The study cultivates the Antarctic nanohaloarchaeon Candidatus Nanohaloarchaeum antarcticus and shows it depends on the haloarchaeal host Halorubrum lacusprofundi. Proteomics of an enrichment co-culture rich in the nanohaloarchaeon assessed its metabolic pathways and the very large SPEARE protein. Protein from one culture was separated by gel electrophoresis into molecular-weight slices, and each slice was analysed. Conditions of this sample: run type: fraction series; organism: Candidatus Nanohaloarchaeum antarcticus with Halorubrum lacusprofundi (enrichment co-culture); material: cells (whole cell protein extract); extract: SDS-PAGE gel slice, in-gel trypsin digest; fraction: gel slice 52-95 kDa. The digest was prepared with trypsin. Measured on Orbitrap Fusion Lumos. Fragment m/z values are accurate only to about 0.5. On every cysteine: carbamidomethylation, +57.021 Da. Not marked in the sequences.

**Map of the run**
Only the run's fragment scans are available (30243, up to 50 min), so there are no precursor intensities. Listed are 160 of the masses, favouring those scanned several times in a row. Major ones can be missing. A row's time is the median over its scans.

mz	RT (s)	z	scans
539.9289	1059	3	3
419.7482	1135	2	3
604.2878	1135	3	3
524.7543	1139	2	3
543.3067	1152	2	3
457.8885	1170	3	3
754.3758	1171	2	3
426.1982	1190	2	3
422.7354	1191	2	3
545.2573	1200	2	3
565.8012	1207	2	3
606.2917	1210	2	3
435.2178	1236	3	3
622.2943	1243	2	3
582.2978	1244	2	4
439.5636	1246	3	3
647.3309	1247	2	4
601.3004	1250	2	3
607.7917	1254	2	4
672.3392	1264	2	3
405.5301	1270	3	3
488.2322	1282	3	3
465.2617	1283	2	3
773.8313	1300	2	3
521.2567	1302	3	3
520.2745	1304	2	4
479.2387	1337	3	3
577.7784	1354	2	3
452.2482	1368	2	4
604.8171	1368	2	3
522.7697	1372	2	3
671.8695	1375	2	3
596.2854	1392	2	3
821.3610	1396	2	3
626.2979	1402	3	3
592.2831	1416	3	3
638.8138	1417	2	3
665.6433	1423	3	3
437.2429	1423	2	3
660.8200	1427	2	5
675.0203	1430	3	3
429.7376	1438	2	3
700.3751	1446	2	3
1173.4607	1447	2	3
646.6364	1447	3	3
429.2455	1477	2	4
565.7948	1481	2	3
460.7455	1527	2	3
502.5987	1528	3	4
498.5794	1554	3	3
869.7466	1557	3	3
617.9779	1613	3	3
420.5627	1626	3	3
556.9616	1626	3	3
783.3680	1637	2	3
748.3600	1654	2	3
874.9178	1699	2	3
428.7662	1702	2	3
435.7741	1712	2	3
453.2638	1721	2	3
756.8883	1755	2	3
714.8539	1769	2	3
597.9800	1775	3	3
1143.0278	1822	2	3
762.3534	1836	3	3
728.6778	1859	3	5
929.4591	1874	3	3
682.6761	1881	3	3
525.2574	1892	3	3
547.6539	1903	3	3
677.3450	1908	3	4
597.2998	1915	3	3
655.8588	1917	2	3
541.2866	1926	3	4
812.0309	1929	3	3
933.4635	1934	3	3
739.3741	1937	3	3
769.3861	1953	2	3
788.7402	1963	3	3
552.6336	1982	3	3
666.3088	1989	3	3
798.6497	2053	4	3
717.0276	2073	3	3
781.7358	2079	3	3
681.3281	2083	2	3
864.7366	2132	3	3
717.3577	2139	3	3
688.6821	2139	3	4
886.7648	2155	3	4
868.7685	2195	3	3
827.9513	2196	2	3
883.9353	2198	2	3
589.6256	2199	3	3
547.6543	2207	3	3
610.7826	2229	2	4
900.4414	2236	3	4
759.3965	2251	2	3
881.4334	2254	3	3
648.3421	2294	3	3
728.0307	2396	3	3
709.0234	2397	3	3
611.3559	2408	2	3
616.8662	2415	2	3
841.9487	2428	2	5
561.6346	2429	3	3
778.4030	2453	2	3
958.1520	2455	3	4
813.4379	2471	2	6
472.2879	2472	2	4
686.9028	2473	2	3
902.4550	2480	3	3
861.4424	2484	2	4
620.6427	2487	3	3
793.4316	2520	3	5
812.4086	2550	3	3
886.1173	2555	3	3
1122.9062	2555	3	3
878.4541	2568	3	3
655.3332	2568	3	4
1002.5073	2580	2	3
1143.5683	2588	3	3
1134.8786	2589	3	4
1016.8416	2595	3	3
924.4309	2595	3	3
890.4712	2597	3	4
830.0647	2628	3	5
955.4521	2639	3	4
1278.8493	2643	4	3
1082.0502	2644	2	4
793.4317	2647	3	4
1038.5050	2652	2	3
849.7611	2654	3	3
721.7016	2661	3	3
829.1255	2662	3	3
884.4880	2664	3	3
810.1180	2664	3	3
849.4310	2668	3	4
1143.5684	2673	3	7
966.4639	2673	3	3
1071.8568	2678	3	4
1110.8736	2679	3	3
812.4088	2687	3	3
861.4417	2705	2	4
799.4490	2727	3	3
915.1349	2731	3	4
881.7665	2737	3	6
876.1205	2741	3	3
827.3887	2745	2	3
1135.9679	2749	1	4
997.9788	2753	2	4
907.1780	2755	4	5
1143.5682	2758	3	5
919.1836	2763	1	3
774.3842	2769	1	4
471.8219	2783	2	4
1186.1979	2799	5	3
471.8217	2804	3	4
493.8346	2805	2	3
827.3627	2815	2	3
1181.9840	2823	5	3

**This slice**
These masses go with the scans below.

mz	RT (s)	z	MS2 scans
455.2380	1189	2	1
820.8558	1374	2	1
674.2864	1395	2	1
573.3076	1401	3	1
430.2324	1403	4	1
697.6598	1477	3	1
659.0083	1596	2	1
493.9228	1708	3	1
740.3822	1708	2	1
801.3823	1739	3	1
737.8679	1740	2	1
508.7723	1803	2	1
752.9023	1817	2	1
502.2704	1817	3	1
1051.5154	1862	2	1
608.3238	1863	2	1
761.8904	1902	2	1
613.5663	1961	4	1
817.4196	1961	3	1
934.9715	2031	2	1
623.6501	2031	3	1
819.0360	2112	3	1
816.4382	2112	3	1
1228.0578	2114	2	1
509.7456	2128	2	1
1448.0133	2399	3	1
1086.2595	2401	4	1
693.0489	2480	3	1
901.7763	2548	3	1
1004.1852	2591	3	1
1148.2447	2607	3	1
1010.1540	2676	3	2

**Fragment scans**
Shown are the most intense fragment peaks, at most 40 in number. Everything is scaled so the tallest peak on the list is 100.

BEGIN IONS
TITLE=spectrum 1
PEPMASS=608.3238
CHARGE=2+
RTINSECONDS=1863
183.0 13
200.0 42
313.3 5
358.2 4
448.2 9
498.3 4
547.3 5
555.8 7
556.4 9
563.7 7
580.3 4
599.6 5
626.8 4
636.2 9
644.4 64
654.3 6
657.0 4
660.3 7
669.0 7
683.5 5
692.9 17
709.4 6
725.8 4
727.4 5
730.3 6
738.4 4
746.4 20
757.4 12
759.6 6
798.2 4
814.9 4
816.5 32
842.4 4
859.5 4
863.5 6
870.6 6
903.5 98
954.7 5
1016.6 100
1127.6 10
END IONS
Fragment matches: 448.2 = y4 | 547.3 = y5 +V | 644.4 = y6 +P | 759.6 = y7 +D | 816.5 = y8 +G | 903.5 = y9 +S | 1016.6 = y10 +I | 200.0 = b2 +AQ | 313.3 = b3 +I | 1127.6 = y11-NH3 | 183.0 = b2-NH3
Best hit: AQISGDPVGMLK, very strong, 99%

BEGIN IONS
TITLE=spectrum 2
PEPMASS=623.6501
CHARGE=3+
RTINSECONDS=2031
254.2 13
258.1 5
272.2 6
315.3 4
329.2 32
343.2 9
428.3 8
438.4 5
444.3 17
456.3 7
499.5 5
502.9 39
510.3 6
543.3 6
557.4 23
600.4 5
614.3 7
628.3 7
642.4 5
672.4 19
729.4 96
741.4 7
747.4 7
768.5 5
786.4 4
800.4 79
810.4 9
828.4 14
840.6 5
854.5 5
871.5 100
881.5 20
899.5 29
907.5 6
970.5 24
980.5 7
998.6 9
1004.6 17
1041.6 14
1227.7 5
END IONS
Fragment matches: 329.2 = y3 +GPR | 444.3 = y4 +D | 557.4 = y5 +I | 672.4 = y6 +D | 729.4 = y7 +G | 800.4 = y8 +A | 871.5 = y9 +A | 970.5 = y10 +V | 1041.6 = y11 +A | 1227.7 = y13 +GE | 343.2 = b4 | 456.3 = b5 +L | 642.4 = b7 +DA | 828.4 = b9 +GE | 899.5 = b10 +A | 998.6 = b11 +V | 854.5 = y9-NH3 | 438.4 = b5-H2O | 810.4 = b9-H2O | 881.5 = b10-H2O | 980.5 = b11-H2O | 315.3 = a4 | 428.3 = a5 | 254.2 = b3-H2O or y2-H2O
Best hit: GTLALDAGEAVAAGDIDGPR, very strong, 99%

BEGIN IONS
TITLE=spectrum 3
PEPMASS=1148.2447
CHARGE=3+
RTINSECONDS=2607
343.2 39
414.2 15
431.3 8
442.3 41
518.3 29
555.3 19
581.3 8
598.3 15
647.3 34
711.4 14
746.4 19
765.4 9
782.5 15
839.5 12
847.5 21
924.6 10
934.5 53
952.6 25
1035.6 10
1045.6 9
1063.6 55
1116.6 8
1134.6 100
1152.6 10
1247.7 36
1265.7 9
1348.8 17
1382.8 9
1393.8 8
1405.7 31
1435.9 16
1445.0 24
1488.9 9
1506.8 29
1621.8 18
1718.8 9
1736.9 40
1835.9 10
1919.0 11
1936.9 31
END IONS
Fragment matches: 431.3 = y3 +QQR | 518.3 = y4 +S | 647.3 = y5 +E | 746.4 = y6 +V | 847.5 = y7 +T | 934.5 = y8 +S | 1063.6 = y9 +E | 1134.6 = y10 +A | 1247.7 = y11 +L | 1348.8 = y12 +T | 1405.7 = y13 +G | 1621.8 = y15 +DT | 1736.9 = y16 +D | 1835.9 = y17 +V | 1936.9 = y18 +T | 1445.0 = y28++ | 343.2 = b3 +DLN | 442.3 = b4 +V | 555.3 = b5 +L | 1152.6 = b11 | 1265.7 = b12 +L | 1393.8 = b14 +AG | 1116.6 = y10-H2O | 1718.8 = y16-H2O | 1435.9 = y28-H2O++ | 1488.9 = b15-H2O | 711.4 = a7 | 414.2 = y3-NH3 or a4 | 1919.0 = b19-H2O or y18-H2O
Best hit: DLNVLPSGLNELAGITVDDTGTLAESTVESQQR, very strong, 99%

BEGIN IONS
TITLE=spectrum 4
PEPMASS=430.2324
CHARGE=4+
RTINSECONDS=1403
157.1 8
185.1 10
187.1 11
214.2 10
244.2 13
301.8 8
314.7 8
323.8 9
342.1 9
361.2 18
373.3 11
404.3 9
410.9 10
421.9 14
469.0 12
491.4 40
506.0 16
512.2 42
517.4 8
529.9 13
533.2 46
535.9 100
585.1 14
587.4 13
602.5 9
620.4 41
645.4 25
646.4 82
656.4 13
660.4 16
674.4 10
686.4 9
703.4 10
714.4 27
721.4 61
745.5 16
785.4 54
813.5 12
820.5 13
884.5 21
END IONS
Fragment matches: 404.3 = y3 +KTR | 491.4 = y4 +S | 620.4 = y5 +E | 721.4 = y6 +T | 820.5 = y7 +V | 410.9 = y7++ | 469.0 = y12+++ | 512.2 = y13+++ +E | 535.9 = y14+++ +A | 185.1 = b2 +LA | 656.4 = b6 | 703.4 = y12++ or y6-H2O
Best hit: LAEERGIEVTESKTR, very strong, 99%

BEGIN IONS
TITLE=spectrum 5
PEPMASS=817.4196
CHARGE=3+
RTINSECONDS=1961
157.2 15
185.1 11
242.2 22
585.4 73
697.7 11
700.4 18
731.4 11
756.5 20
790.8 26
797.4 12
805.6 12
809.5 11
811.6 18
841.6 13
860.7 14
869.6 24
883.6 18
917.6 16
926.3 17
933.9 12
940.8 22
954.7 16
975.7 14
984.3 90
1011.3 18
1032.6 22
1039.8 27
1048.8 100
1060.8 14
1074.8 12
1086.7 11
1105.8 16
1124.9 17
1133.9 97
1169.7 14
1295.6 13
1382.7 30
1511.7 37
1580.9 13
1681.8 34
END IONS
Fragment matches: 585.4 = y5 | 700.4 = y6 +D | 697.7 = y12++ | 940.8 = y16++ | 984.3 = y17++ +S | 1048.8 = y18++ +E | 1133.9 = y20++ +GL | 756.5 = y20+++ | 185.1 = b2 +AL | 242.2 = b3 +G | 933.9 = b17++ | 1124.9 = y20-H2O++ | 157.2 = a2 | 797.4 = b8-H2O or y7-H2O | 809.5 = b15-H2O++ or y14-H2O++ | 811.6 = p-H2O+++
Best hit: ALGLESDEEIVHRVSDDPEIVK, strong, 90%

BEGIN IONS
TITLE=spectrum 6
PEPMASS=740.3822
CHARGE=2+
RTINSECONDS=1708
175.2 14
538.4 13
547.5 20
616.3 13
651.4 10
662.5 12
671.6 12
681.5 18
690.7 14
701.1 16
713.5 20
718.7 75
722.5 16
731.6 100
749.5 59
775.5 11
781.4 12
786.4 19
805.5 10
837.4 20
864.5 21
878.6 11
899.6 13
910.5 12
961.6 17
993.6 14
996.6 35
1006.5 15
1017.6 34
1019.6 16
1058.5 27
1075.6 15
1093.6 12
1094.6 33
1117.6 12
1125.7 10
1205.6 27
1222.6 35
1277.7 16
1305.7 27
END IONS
Fragment matches: 175.2 = y1 +R | 749.5 = y6 | 864.5 = y7 +D | 993.6 = y8 +E | 1094.6 = y9 +T | 1222.6 = y10 +Q | 616.3 = b5 | 878.6 = b7 +DF | 1006.5 = b8 +Q | 1093.6 = b9 +S | 1305.7 = b11 +LV | 1205.6 = y10-NH3 | 713.5 = b6-H2O | 1075.6 = b9-H2O | 1277.7 = a11 | 731.6 = p-H2O++
Best hit: TRQTEDFQSLVR, very strong, 99%

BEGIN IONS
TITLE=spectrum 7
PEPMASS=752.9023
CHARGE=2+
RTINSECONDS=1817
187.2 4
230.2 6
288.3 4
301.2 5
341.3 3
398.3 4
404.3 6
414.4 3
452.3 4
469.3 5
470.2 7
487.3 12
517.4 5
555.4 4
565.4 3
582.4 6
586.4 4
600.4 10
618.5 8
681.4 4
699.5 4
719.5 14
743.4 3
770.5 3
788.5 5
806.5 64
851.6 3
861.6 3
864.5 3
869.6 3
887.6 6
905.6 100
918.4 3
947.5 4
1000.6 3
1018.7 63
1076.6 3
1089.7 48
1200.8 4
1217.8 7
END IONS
Fragment matches: 404.3 = y4 | 517.4 = y5 +L | 618.5 = y6 +T | 719.5 = y7 +T | 806.5 = y8 +S | 905.6 = y9 +V | 1018.7 = y10 +I | 1089.7 = y11 +A | 1217.8 = y12 +Q | 187.2 = b2 +GE | 288.3 = b3 +T | 487.3 = b5 +QA | 600.4 = b6 +I | 699.5 = b7 +V | 788.5 = y8-H2O | 1000.6 = y10-H2O | 1200.8 = y12-NH3 | 398.3 = b4-H2O | 469.3 = b5-H2O | 470.2 = b5-NH3 | 582.4 = b6-H2O | 681.4 = b7-H2O | 869.6 = b9-H2O
Best hit: GETQAIVSTTLGTAR, very strong, 99%

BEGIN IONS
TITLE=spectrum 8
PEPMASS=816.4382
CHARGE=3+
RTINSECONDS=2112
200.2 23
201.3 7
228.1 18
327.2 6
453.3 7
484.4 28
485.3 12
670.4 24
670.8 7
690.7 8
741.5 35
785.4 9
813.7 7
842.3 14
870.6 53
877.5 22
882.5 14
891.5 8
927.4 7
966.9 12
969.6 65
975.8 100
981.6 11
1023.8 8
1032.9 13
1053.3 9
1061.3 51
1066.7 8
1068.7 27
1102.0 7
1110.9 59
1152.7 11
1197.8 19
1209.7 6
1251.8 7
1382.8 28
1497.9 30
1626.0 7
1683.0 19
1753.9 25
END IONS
Fragment matches: 484.4 = y4 | 670.4 = y5 +W | 741.5 = y6 +A | 870.6 = y7 +E | 969.6 = y8 +V | 1068.7 = y9 +V | 1197.8 = y10 +E | 1382.8 = y12 +GQ | 1497.9 = y13 +D | 1626.0 = y14 +K | 813.7 = y14++ | 1683.0 = y15 +G | 842.3 = y15++ | 1753.9 = y16 +A | 877.5 = y16++ | 927.4 = y17++ +V | 975.8 = y18++ +P | 1032.9 = y19++ +N | 1061.3 = y20++ +G | 1110.9 = y21++ +V | 228.1 = b2 +NI | 327.2 = b3 +V | 690.7 = b14++ | 1023.8 = y19-H2O++ | 200.2 = a2 | 485.3 = y4 M+1
Best hit: NIVGNPVAGKDGQEVVEAWPVIR, very strong, 99%

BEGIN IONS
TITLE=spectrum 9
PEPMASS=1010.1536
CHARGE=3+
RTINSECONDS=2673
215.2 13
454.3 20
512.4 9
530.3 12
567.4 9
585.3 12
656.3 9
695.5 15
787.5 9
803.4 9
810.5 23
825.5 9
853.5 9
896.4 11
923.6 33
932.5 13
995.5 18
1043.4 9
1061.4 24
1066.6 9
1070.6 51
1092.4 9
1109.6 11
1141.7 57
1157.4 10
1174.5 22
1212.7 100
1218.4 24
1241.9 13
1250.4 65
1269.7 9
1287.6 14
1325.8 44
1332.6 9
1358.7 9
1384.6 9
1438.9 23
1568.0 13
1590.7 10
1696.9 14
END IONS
Fragment matches: 454.3 = y4 | 567.4 = y5 +I | 695.5 = y6 +Q | 810.5 = y7 +D | 923.6 = y8 +L | 1070.6 = y9 +F | 1141.7 = y10 +A | 1212.7 = y11 +A | 1325.8 = y12 +I | 1438.9 = y13 +L | 1568.0 = y14 +E | 1696.9 = y15 +E | 1250.4 = y22++ | 530.3 = b5 | 1332.6 = b12 | 1590.7 = b14 +EE | 512.4 = b5-H2O | 215.2 = a2
Best hit: EIEGTPNDEEAM(+15.99)EELIAAFLDQIHVAK, very strong, 99%

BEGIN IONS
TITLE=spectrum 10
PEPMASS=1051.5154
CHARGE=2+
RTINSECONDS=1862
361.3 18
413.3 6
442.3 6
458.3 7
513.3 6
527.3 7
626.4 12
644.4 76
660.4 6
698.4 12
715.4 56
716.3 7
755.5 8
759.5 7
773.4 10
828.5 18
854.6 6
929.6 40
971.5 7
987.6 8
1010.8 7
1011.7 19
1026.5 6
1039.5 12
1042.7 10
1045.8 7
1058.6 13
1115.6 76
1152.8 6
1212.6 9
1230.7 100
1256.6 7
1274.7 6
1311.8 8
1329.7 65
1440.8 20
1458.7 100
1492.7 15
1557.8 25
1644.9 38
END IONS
Fragment matches: 361.3 = y3 +VSR | 715.4 = y7 | 828.5 = y8 +I | 929.6 = y9 +T | 1058.6 = y10 +E | 1115.6 = y11 +G | 1230.7 = y12 +D | 1329.7 = y13 +V | 1458.7 = y14 +E | 1557.8 = y15 +V | 1644.9 = y16 +S | 773.4 = b8 | 987.6 = b10 +VD | 1274.7 = b13 +GET | 698.4 = y7-NH3 | 1212.6 = y12-H2O | 1311.8 = y13-H2O | 527.3 = b6-H2O | 755.5 = b8-H2O | 854.6 = b9-H2O | 1026.5 = b11-H2O | 1256.6 = b13-H2O | 626.4 = b7-H2O or y6-H2O | 644.4 = y6 or b7 | 1440.8 = b15-H2O or y14-H2O | 1042.7 = p-H2O++ | 716.3 = y7 M+1
Best hit: LASGESVEVDGETIAPADVSR, very strong, 99%

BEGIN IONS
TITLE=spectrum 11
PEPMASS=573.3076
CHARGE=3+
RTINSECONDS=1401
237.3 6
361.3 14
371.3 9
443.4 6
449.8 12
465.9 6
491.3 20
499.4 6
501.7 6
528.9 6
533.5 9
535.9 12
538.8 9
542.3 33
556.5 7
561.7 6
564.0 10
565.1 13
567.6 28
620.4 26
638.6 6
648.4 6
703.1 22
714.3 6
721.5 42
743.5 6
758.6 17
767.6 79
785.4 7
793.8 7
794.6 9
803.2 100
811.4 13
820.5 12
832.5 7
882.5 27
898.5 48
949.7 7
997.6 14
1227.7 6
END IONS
The same neutral mass as scan 4, at another charge and at about the same time. Shared peaks include that scan's y4, y5, y6, y7 and y14+++.
Fragment matches: 491.3 = y4 | 620.4 = y5 +E | 721.5 = y6 +T | 361.3 = y6++ | 820.5 = y7 +V | 949.7 = y8 +E | 638.6 = y11++ +RGI | 703.1 = y12++ +E | 767.6 = y13++ +E | 803.2 = y14++ +A | 535.9 = y14+++ | 443.4 = b4 | 898.5 = b8 | 449.8 = b8++ | 997.6 = b9 +V | 499.4 = b9++ | 1227.7 = b11 +TE | 758.6 = y13-H2O++ | 567.6 = p-H2O+++
Best hit: LAEERGIEVTESKTR, very strong, 99%

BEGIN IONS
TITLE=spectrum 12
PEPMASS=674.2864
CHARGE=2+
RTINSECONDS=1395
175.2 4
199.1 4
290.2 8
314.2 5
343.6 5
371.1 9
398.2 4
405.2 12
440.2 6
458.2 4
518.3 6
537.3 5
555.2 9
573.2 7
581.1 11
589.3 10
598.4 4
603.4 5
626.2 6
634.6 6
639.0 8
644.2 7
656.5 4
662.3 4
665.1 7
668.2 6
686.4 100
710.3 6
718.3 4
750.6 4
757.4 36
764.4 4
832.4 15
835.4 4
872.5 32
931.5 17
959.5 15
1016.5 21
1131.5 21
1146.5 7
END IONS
Fragment matches: 175.2 = y1 +R | 290.2 = y2 +D | 405.2 = y3 +D | 518.3 = y4 +I | 589.3 = y5 +A | 686.4 = y6 +P | 343.6 = y6++ | 757.4 = y7 +A | 872.5 = y8 +D | 959.5 = y9 +S | 1016.5 = y10 +G | 1131.5 = y11 +D | 662.3 = b7 | 199.1 = b2-H2O | 314.2 = b3-H2O | 371.1 = b4-H2O | 458.2 = b5-H2O | 573.2 = b6-H2O | 644.2 = b7-H2O
Best hit: ESDGSDAPAIDDR, very strong, 99%

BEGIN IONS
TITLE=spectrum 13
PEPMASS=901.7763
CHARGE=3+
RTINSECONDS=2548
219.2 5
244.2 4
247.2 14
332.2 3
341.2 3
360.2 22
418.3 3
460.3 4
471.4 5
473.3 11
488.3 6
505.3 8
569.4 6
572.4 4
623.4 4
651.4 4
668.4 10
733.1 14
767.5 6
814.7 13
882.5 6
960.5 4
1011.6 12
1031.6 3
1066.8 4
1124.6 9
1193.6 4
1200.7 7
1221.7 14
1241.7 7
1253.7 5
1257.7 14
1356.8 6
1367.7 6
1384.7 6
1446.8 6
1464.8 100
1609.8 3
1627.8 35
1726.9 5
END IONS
Fragment matches: 244.2 = y2 +PK | 569.4 = y5 +MGH | 668.4 = y6 +V | 767.5 = y7 +V | 882.5 = y8 +D | 1011.6 = y9 +E | 1124.6 = y10 +I | 1253.7 = y11 +E | 1367.7 = y12 +N | 1464.8 = y13 +P | 733.1 = y13++ | 1627.8 = y14 +Y | 814.7 = y14++ | 1726.9 = y15 +V | 1066.8 = y19++ | 247.2 = b2 +DM | 360.2 = b3 +I | 473.3 = b4 +L | 572.4 = b5 +V | 651.4 = y6-NH3 | 1446.8 = y13-H2O | 1609.8 = y14-H2O | 219.2 = a2 | 332.2 = a3 | 1221.7 = b11-H2O or b22-H2O++
Best hit: DMILVSGFNVYPNEIEDVVMGHPK, very strong, 99%

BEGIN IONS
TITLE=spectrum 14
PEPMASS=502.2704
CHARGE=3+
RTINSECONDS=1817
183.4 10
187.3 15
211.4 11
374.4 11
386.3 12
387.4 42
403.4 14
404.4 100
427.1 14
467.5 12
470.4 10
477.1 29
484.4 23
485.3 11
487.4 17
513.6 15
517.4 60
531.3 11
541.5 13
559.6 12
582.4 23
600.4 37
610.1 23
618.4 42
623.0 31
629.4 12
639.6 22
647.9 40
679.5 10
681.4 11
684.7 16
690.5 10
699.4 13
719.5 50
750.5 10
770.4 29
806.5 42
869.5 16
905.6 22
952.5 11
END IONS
The same neutral mass as scan 7, in a different charge state and at about the same time. Shared peaks include that scan's b6, b7, y4, y5, y6, y7, y8 and y9.
Fragment matches: 404.4 = y4 | 517.4 = y5 +L | 618.4 = y6 +T | 719.5 = y7 +T | 806.5 = y8 +S | 905.6 = y9 +V | 187.3 = b2 +GE | 487.4 = b5 +TQA | 600.4 = b6 +I | 699.4 = b7 +V | 386.3 = y4-H2O | 582.4 = b6-H2O | 869.5 = b9-H2O
Best hit: GETQAIVSTTLGTAR, very strong, 99%

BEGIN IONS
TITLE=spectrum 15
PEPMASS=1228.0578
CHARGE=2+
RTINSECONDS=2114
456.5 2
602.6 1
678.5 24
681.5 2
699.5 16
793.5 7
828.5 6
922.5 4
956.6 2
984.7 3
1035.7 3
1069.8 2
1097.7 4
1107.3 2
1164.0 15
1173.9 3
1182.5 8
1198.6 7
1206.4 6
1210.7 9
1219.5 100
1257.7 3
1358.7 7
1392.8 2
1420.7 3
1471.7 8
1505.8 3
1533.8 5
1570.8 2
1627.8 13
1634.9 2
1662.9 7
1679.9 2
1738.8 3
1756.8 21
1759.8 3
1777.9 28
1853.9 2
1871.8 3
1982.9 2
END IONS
Fragment matches: 678.5 = y6 | 793.5 = y7 +D | 922.5 = y8 +E | 1035.7 = y9 +I | 1198.6 = y10 +Y | 1358.7 = y11 +C | 1471.7 = y12 +L | 1570.8 = y13 +V | 1627.8 = y14 +G | 1756.8 = y15 +E | 1871.8 = y16 +D | 1164.0 = y20++ | 456.5 = b4 | 699.5 = b6 +QD | 828.5 = b7 +E | 984.7 = b9 +GV | 1097.7 = b10 +L | 1257.7 = b11 +C | 1420.7 = b12 +Y | 1533.8 = b13 +I | 1662.9 = b14 +E | 1777.9 = b15 +D | 1738.8 = y15-H2O | 1853.9 = y16-H2O | 1982.9 = y17-NH3 | 681.5 = b6-H2O | 1759.8 = b15-H2O | 956.6 = a9 | 1505.8 = a13
Best hit: EIGRQDEGVLCYIEDCTNAGR, very strong, 99%

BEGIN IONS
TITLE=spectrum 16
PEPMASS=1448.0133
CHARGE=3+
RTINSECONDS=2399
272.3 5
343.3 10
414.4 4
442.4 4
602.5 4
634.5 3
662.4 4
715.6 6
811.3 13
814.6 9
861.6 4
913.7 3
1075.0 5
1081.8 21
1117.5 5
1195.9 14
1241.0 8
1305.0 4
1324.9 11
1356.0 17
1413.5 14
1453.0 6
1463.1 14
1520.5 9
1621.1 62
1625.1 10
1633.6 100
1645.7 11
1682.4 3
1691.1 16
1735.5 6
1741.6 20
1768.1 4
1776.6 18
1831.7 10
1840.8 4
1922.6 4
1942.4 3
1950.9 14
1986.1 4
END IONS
Fragment matches: 602.5 = y5 | 715.6 = y6 +I | 814.6 = y7 +V | 913.7 = y8 +V | 1081.8 = y10 +PA | 1195.9 = y11 +N | 1324.9 = y12 +E | 1453.0 = y13 +K | 1621.1 = y15 +PA | 811.3 = y15++ | 1986.1 = y18 +SYD | 1241.0 = y22++ | 1356.0 = y24++ +TE | 1413.5 = y25++ +D | 1463.1 = y26++ +V | 1520.5 = y27++ +D | 1633.6 = y29++ +PE | 1691.1 = y30++ +D | 1741.6 = y31++ +T | 1840.8 = y33++ +QA | 1922.6 = y34++ +Y | 1950.9 = y35++ +G | 272.3 = b3 +GVD | 343.3 = b4 +A | 442.4 = b5 +V | 662.4 = b7 +GY | 861.6 = b9 +QA | 1768.1 = y32-H2O++ | 414.4 = a5 | 634.5 = a7
Best hit: GVDAVGYQATDPEDVDTESEDYSYDPAKENPAVVINSLIR, very strong, 99%

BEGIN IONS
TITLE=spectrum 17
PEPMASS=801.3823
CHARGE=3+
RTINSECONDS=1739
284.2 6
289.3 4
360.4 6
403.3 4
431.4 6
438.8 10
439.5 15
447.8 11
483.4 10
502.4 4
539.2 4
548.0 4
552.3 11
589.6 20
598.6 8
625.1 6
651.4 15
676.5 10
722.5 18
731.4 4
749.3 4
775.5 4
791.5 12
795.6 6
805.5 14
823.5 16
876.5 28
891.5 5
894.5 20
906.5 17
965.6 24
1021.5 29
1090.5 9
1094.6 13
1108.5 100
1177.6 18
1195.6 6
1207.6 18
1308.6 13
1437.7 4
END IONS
Fragment matches: 289.3 = y3 +AAK | 360.4 = y4 +A | 431.4 = y5 +A | 502.4 = y6 +A | 676.5 = y8 +SS | 791.5 = y9 +D | 906.5 = y10 +D | 1021.5 = y11 +D | 1108.5 = y12 +S | 1207.6 = y13 +V | 1308.6 = y14 +T | 1437.7 = y15 +E | 552.3 = b5 | 651.4 = b6 +V | 722.5 = b7 +A | 823.5 = b8 +T | 894.5 = b9 +A | 447.8 = b9++ | 965.6 = b10 +A | 483.4 = b10++ | 1094.6 = b11 +E | 548.0 = b11++ | 1195.6 = b12 +T | 598.6 = b12++ | 1090.5 = y12-H2O | 805.5 = b8-H2O | 1177.6 = b12-H2O | 589.6 = y7 or b12-H2O++ | 876.5 = y19++ or b9-H2O
Best hit: TAHEIVATAAETVSDDDSSAAAAAK, very strong, 99%

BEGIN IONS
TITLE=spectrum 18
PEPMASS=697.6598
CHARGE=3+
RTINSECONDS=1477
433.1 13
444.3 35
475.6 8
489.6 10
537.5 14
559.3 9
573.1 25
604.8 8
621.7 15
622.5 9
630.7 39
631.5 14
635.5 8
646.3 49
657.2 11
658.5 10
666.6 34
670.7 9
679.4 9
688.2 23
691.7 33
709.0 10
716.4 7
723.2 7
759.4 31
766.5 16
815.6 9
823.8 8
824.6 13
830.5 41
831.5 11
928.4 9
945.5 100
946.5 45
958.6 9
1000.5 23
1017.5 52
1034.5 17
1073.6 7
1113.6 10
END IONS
Fragment matches: 444.3 = y4 | 559.3 = y5 +D | 646.3 = y6 +S | 759.4 = y7 +I | 830.5 = y8 +A | 945.5 = y9 +D | 1073.6 = y10 +K | 537.5 = y10++ | 573.1 = y11++ +A | 688.2 = y13++ +DD | 716.4 = b6 | 1017.5 = b9 +DDA | 666.6 = b12++ +KDA | 723.2 = b13++ +I | 766.5 = b14++ +S | 823.8 = b15++ +D | 958.6 = b18++ +GPD | 1000.5 = b9-NH3 | 630.7 = b11++ or y12++ | 928.4 = b8-H2O or y9-NH3 | 691.7 = p-H2O+++
Best hit: ETRETVDDAKDAISDGPDR at M+1, very strong, 99%

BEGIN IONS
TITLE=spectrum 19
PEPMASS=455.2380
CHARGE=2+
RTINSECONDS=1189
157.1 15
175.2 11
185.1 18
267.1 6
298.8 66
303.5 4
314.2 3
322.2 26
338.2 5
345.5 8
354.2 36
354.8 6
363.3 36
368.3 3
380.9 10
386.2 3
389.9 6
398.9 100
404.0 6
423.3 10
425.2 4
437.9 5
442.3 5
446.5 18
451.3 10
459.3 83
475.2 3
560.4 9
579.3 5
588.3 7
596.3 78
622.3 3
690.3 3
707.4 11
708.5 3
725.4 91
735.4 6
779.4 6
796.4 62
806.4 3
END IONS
Fragment matches: 175.2 = y1 +R | 322.2 = y2 +F | 459.3 = y3 +H | 596.3 = y4 +H | 298.8 = y4++ | 725.4 = y5 +E | 363.3 = y5++ | 796.4 = y6 +A | 398.9 = y6++ | 185.1 = b2 +LA | 314.2 = b3 +E | 451.3 = b4 +H | 588.3 = b5 +H | 735.4 = b6 +F | 442.3 = y3-NH3 | 579.3 = y4-NH3 | 779.4 = y6-NH3 | 423.3 = a4 | 560.4 = a5 | 157.1 = a2 or y1-H2O | 707.4 = a6 or y5-H2O | 446.5 = p-H2O++
Best hit: LAEHHFR, very strong, 99%

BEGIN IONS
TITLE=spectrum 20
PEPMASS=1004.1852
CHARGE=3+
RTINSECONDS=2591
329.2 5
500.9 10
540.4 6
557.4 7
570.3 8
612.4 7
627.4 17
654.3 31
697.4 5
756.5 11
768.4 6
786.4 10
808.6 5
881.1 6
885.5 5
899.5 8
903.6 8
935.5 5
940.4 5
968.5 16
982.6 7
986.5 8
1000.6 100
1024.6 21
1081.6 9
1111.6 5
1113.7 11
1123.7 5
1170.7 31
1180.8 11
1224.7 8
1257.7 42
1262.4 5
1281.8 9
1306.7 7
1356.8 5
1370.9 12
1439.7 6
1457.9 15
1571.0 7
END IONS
Fragment matches: 570.3 = y6 | 627.4 = y7 +G | 756.5 = y8 +E | 903.6 = y9 +F | 1000.6 = y10 +P | 500.9 = y10++ | 1113.7 = y11 +L | 557.4 = y11++ | 1170.7 = y12 +G | 1257.7 = y13 +S | 1370.9 = y14 +I | 1457.9 = y15 +S | 1571.0 = y16 +L | 786.4 = y16++ | 329.2 = b3 +NVD | 654.3 = b6 +PDI | 1439.7 = b15 | 885.5 = y9-H2O | 982.6 = y10-H2O | 1111.6 = a11
Best hit: NVDPDIPAM(+15.99)IGASAALSISGLPFEGPIGGAR at M+1, strong, 90%

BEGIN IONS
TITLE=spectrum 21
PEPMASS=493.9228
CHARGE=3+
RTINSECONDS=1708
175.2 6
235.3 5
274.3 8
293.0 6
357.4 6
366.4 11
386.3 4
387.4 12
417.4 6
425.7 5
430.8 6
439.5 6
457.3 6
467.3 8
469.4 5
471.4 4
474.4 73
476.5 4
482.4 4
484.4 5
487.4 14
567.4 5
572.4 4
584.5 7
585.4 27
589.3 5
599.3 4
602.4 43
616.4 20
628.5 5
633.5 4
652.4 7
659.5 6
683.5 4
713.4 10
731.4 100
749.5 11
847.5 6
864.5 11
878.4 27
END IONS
Same neutral mass as scan 6, at another charge and at about the same time. Recurring here: that scan's b5, b7, y1, y6 and y7.
Fragment matches: 175.2 = y1 +R | 274.3 = y2 +V | 387.4 = y3 +L | 474.4 = y4 +S | 602.4 = y5 +Q | 749.5 = y6 +F | 864.5 = y7 +D | 386.3 = b3 +TRQ | 487.4 = b4 +T | 616.4 = b5 +E | 731.4 = b6 +D | 878.4 = b7 +F | 457.3 = y4-NH3 | 584.5 = y5-H2O | 585.4 = y5-NH3 | 847.5 = y7-NH3 | 469.4 = b4-H2O | 713.4 = b6-H2O | 430.8 = b7-H2O++ | 366.4 = b6++ or y6-H2O++
Best hit: TRQTEDFQSLVR, very strong, 99%

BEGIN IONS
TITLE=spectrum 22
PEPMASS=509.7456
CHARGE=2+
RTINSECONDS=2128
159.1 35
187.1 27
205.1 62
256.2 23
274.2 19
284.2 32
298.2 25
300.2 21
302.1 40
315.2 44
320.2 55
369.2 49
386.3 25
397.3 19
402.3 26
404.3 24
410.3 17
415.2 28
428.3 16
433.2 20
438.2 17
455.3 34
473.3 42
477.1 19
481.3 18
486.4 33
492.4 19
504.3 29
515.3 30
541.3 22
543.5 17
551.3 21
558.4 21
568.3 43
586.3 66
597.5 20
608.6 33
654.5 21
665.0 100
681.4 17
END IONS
Fragment matches: 205.1 = y2 +GE | 320.2 = y3 +D | 433.2 = y4 +L | 504.3 = y5 +A | 515.3 = b4 | 586.3 = b5 +A | 187.1 = y2-H2O | 415.2 = y4-H2O | 369.2 = b3-H2O | 568.3 = b5-H2O | 681.4 = b6-H2O | 558.4 = a5 | 159.1 = Imm-W
Best hit: LSWQALDGE, strong, 85%; another sequence or form, very weak, 15%

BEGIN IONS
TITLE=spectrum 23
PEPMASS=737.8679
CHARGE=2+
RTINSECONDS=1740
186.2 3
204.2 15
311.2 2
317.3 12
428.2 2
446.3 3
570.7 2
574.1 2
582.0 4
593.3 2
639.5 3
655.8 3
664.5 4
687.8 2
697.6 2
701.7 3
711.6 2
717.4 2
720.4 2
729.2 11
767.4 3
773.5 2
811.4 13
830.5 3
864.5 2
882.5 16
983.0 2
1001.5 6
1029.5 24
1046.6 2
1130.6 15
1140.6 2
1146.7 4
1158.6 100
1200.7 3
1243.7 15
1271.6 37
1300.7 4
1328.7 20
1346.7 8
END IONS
Fragment matches: 204.2 = y2 +GK | 317.3 = y3 +I | 446.3 = y4 +E | 593.3 = y5 +F | 664.5 = y6 +A | 1146.7 = y11 | 574.1 = y11++ | 639.5 = b6 | 811.4 = b8 +GD | 882.5 = b9 +A | 1029.5 = b10 +F | 1158.6 = b11 +E | 1271.6 = b12 +I | 1328.7 = b13 +G | 186.2 = y2-H2O | 428.2 = y4-H2O | 311.2 = b3-H2O | 864.5 = b9-H2O | 1140.6 = b11-H2O | 1001.5 = a10 | 1130.6 = a11 | 1243.7 = a12 | 1300.7 = a13 | 729.2 = p-H2O++
Best hit: (+42.01)-GTQGPRGDAFEIGK, very strong, 99%

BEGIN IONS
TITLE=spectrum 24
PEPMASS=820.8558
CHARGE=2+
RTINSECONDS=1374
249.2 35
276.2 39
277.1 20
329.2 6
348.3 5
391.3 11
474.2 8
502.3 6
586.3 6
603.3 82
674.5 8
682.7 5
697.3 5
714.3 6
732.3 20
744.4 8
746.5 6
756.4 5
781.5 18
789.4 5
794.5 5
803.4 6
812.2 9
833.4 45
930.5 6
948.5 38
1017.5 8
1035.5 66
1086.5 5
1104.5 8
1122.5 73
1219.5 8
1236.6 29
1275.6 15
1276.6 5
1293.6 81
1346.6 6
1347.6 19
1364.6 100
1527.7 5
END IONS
Fragment matches: 276.2 = y2 +TR | 391.3 = y3 +D | 603.3 = y5 +PD | 732.3 = y6 +E | 833.4 = y7 +T | 948.5 = y8 +D | 1035.5 = y9 +S | 1122.5 = y10 +S | 1236.6 = y11 +N | 1293.6 = y12 +G | 1364.6 = y13 +A | 682.7 = y13++ | 1527.7 = y14 +Y | 348.3 = b3 +LYA | 586.3 = y5-NH3 | 714.3 = y6-H2O | 930.5 = y8-H2O | 1017.5 = y9-H2O | 1104.5 = y10-H2O | 1219.5 = y11-NH3 | 1275.6 = y12-H2O | 1346.6 = y13-H2O | 502.3 = b5-NH3 | 249.2 = a2 | 1347.6 = b13-H2O or y13-NH3 | 812.2 = p-H2O++
Best hit: LYAGNSSDTEPDDTR, very strong, 99%

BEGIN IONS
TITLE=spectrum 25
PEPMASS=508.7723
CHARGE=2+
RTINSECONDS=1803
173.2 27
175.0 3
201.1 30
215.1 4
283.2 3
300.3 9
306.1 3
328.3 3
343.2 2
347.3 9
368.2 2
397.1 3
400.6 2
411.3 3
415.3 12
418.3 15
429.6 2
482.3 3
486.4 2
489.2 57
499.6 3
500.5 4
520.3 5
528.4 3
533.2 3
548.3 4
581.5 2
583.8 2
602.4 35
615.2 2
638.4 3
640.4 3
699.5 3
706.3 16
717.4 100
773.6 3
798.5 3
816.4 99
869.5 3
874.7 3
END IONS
Fragment matches: 175.0 = y1 +R | 347.3 = y3 +GD | 418.3 = y4 +A | 489.2 = y5 +A | 602.4 = y6 +I | 717.4 = y7 +D | 816.4 = y8 +V | 201.1 = b2 +SL | 300.3 = b3 +V | 415.3 = b4 +D | 528.4 = b5 +I | 798.5 = y8-H2O | 283.2 = b3-NH3 | 581.5 = b6-H2O | 173.2 = a2
Best hit: SLVDIAAGDR, very strong, 99%

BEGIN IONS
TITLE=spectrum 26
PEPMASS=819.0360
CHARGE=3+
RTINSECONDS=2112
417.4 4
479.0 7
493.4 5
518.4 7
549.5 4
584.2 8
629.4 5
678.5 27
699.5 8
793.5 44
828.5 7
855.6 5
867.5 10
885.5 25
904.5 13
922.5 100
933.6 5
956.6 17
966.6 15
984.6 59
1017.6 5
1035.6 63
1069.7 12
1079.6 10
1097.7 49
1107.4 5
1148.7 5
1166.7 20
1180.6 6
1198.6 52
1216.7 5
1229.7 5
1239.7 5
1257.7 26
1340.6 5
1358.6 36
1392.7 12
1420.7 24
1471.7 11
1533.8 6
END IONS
The same neutral mass as scan 15, at another charge and at about the same time. Recurring here: scan 15's b13, y6, y7, y8, y9, y10, y11 and y12.
Fragment matches: 417.4 = y4 | 518.4 = y5 +T | 678.5 = y6 +C | 793.5 = y7 +D | 922.5 = y8 +E | 1035.6 = y9 +I | 1198.6 = y10 +Y | 1358.6 = y11 +C | 1471.7 = y12 +L | 1107.4 = y19++ | 699.5 = b6 | 828.5 = b7 +E | 885.5 = b8 +G | 984.6 = b9 +V | 1097.7 = b10 +L | 549.5 = b10++ | 1257.7 = b11 +C | 629.4 = b11++ | 1420.7 = b12 +Y | 1533.8 = b13 +I | 904.5 = y8-H2O | 1017.6 = y9-H2O | 1180.6 = y10-H2O | 1340.6 = y11-H2O | 867.5 = b8-H2O | 966.6 = b9-H2O | 1079.6 = b10-H2O | 1239.7 = b11-H2O | 956.6 = a9 | 1069.7 = y18-H2O++ or a10
Best hit: EIGRQDEGVLCYIEDCTNAGR, very strong, 99%

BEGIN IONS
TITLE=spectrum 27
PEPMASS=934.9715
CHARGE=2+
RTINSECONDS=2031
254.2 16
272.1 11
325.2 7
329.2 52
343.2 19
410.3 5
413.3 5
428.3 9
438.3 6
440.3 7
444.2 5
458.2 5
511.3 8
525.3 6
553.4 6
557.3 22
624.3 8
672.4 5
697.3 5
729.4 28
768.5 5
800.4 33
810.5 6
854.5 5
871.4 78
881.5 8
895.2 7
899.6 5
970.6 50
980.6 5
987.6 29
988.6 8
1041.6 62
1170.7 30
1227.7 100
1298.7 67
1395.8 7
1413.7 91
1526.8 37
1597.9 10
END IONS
The same neutral mass as scan 2, in a different charge state and at about the same time. Recurring here: that scan's y5, y6, y7, y8, y9, y10, y11 and y13.
Fragment matches: 329.2 = y3 +GPR | 444.2 = y4 +D | 557.3 = y5 +I | 672.4 = y6 +D | 729.4 = y7 +G | 800.4 = y8 +A | 871.4 = y9 +A | 970.6 = y10 +V | 1041.6 = y11 +A | 1170.7 = y12 +E | 1227.7 = y13 +G | 1298.7 = y14 +A | 1413.7 = y15 +D | 1526.8 = y16 +L | 1597.9 = y17 +A | 343.2 = b4 | 899.6 = b10 | 854.5 = y9-NH3 | 1395.8 = y15-H2O | 325.2 = b4-H2O | 438.3 = b5-H2O | 553.4 = b6-H2O | 624.3 = b7-H2O | 810.5 = b9-H2O | 881.5 = b10-H2O | 980.6 = b11-H2O | 428.3 = a5 | 254.2 = b3-H2O or y2-H2O | 272.1 = b3 or y2
Best hit: GTLALDAGEAVAAGDIDGPR, very strong, 99%

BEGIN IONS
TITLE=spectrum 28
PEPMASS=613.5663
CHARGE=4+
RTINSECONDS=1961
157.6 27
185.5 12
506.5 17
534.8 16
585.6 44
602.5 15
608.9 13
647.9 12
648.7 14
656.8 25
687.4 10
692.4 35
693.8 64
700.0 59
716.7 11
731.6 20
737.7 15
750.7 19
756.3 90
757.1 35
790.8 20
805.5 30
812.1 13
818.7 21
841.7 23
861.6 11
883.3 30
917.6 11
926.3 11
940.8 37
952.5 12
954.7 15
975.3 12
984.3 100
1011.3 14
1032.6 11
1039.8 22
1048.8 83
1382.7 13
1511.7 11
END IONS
Fragment matches: 585.6 = y5 | 647.9 = y11++ | 883.3 = y15++ | 940.8 = y16++ +D | 984.3 = y17++ +S | 1048.8 = y18++ +E | 756.3 = y20+++ +GL | 926.3 = b9-H2O | 818.7 = y14++ or b15++ | 608.9 = p-H2O++++
Best hit: ALGLESDEEIVHRVSDDPEIVK at M+1, strong, 90%

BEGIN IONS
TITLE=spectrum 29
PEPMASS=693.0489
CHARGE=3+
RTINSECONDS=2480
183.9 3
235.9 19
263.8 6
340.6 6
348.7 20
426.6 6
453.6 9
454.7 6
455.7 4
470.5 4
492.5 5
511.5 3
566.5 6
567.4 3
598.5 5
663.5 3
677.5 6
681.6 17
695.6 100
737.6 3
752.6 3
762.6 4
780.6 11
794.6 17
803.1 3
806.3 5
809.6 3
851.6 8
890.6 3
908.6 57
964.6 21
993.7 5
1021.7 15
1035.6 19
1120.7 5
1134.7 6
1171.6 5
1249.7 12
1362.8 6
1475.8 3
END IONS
Fragment matches: 235.9 = y4++ | 598.5 = y6 +GA | 695.6 = y7 +P | 794.6 = y8 +V | 964.6 = y10 +GL | 1035.6 = y11 +A | 1134.7 = y12 +V | 1249.7 = y13 +D | 1362.8 = y14 +L | 1475.8 = y15 +L | 803.1 = y16++ +E | 677.5 = y7-H2O | 890.6 = y9-NH3
Best hit: YVPIELLDVAGLVPGAHEGK, very strong, 99%

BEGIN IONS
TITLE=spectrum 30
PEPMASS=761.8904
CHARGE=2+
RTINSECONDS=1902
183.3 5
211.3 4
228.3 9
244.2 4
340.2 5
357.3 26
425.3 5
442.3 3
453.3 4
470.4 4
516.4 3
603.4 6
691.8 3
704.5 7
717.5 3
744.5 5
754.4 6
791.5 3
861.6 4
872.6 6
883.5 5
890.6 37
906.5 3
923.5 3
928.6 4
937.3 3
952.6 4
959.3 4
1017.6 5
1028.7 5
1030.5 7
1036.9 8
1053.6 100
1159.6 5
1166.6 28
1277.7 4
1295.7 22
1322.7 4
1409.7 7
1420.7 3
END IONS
Fragment matches: 516.4 = y4 | 603.4 = y5 +S | 704.5 = y6 +T | 890.6 = y8 +EG | 1053.6 = y9 +Y | 1166.6 = y10 +I | 1295.7 = y11 +E | 1409.7 = y12 +N | 228.3 = b2 +LN | 357.3 = b3 +E | 470.4 = b4 +I | 872.6 = y8-H2O | 1277.7 = y11-H2O | 211.3 = b2-NH3 | 340.2 = b3-NH3 | 453.3 = b4-NH3 | 442.3 = a4 | 791.5 = a7
Best hit: LNEIYEGTSEVLR, very strong, 99%

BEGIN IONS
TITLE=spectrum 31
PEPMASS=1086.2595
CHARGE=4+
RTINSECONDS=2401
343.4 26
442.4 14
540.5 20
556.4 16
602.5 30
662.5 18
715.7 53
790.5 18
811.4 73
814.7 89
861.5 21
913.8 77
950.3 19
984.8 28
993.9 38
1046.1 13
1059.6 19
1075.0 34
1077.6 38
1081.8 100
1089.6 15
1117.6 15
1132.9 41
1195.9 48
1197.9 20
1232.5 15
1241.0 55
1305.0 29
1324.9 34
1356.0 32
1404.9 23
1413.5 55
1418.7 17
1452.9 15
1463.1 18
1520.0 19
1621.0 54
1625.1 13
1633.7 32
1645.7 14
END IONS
Same neutral mass as scan 16, in a different charge state and at about the same time. The peaks in common include scan 16's y13, y15, y15++, y22++, y24++, y25++, y26++ and y29++.
Fragment matches: 602.5 = y5 | 715.7 = y6 +I | 814.7 = y7 +V | 913.8 = y8 +V | 984.8 = y9 +A | 1081.8 = y10 +P | 1195.9 = y11 +N | 1324.9 = y12 +E | 1452.9 = y13 +K | 1621.0 = y15 +PA | 811.4 = y15++ | 950.3 = y17++ +YD | 993.9 = y18++ +S | 1132.9 = y20++ +DY | 1241.0 = y22++ +SE | 1356.0 = y24++ +TE | 1413.5 = y25++ +D | 1463.1 = y26++ +V | 1633.7 = y29++ +PED | 1089.6 = y29+++ | 343.4 = b4 | 442.4 = b5 +V | 662.5 = b7 +GY | 790.5 = b8 +Q | 861.5 = b9 +A | 1077.6 = b11 +TD | 1418.7 = b14 +PED | 1059.6 = b11-H2O
Best hit: GVDAVGYQATDPEDVDTESEDYSYDPAKENPAVVINSLIR, very strong, 99%

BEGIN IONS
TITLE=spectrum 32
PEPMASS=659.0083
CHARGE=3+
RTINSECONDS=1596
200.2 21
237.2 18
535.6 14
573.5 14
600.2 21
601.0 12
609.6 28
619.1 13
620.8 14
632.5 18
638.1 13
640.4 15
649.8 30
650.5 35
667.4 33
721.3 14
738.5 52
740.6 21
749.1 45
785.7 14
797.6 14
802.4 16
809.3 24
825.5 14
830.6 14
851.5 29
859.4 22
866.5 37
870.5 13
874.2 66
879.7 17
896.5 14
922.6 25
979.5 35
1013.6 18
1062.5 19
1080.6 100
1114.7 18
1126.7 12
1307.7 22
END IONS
Fragment matches: 738.5 = y6 | 851.5 = y7 +L | 922.6 = y8 +A | 830.6 = y15++ | 874.2 = y16++ +S | 620.8 = y17+++ +I | 619.1 = b12++ | 200.2 = a2 | 667.4 = y5 or b6 | 1307.7 = y12 or b13
Best hit: NISSHKGAEQALAYEVTR at M+1, strong, 90%

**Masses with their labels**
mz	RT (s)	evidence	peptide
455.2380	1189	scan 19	LAEHHFR
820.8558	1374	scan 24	LYAGNSSDTEPDDTR
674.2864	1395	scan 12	ESDGSDAPAIDDR
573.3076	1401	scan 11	LAEERGIEVTESKTR
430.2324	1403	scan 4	LAEERGIEVTESKTR
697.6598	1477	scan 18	ETRETVDDAKDAISDGPDR at M+1
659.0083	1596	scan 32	NISSHKGAEQALAYEVTR at M+1
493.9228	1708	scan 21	TRQTEDFQSLVR
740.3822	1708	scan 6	TRQTEDFQSLVR
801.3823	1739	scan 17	TAHEIVATAAETVSDDDSSAAAAAK
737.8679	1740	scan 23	(+42.01)-GTQGPRGDAFEIGK
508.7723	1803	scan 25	SLVDIAAGDR
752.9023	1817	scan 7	GETQAIVSTTLGTAR
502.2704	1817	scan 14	GETQAIVSTTLGTAR
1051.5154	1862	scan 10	LASGESVEVDGETIAPADVSR
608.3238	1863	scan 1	AQISGDPVGMLK
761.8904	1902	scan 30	LNEIYEGTSEVLR
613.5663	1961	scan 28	ALGLESDEEIVHRVSDDPEIVK at M+1
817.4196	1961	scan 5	ALGLESDEEIVHRVSDDPEIVK
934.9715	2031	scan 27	GTLALDAGEAVAAGDIDGPR
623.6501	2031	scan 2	GTLALDAGEAVAAGDIDGPR
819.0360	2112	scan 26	EIGRQDEGVLCYIEDCTNAGR
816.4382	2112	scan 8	NIVGNPVAGKDGQEVVEAWPVIR
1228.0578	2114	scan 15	EIGRQDEGVLCYIEDCTNAGR
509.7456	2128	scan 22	LSWQALDGE
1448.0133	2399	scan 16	GVDAVGYQATDPEDVDTESEDYSYDPAKENPAVVINSLIR
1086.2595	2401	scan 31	GVDAVGYQATDPEDVDTESEDYSYDPAKENPAVVINSLIR
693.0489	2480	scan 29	YVPIELLDVAGLVPGAHEGK
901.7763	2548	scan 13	DMILVSGFNVYPNEIEDVVMGHPK
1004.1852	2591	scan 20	NVDPDIPAM(+15.99)IGASAALSISGLPFEGPIGGAR at M+1
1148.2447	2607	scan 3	DLNVLPSGLNELAGITVDDTGTLAESTVESQQR
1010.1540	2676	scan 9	EIEGTPNDEEAM(+15.99)EELIAAFLDQIHVAK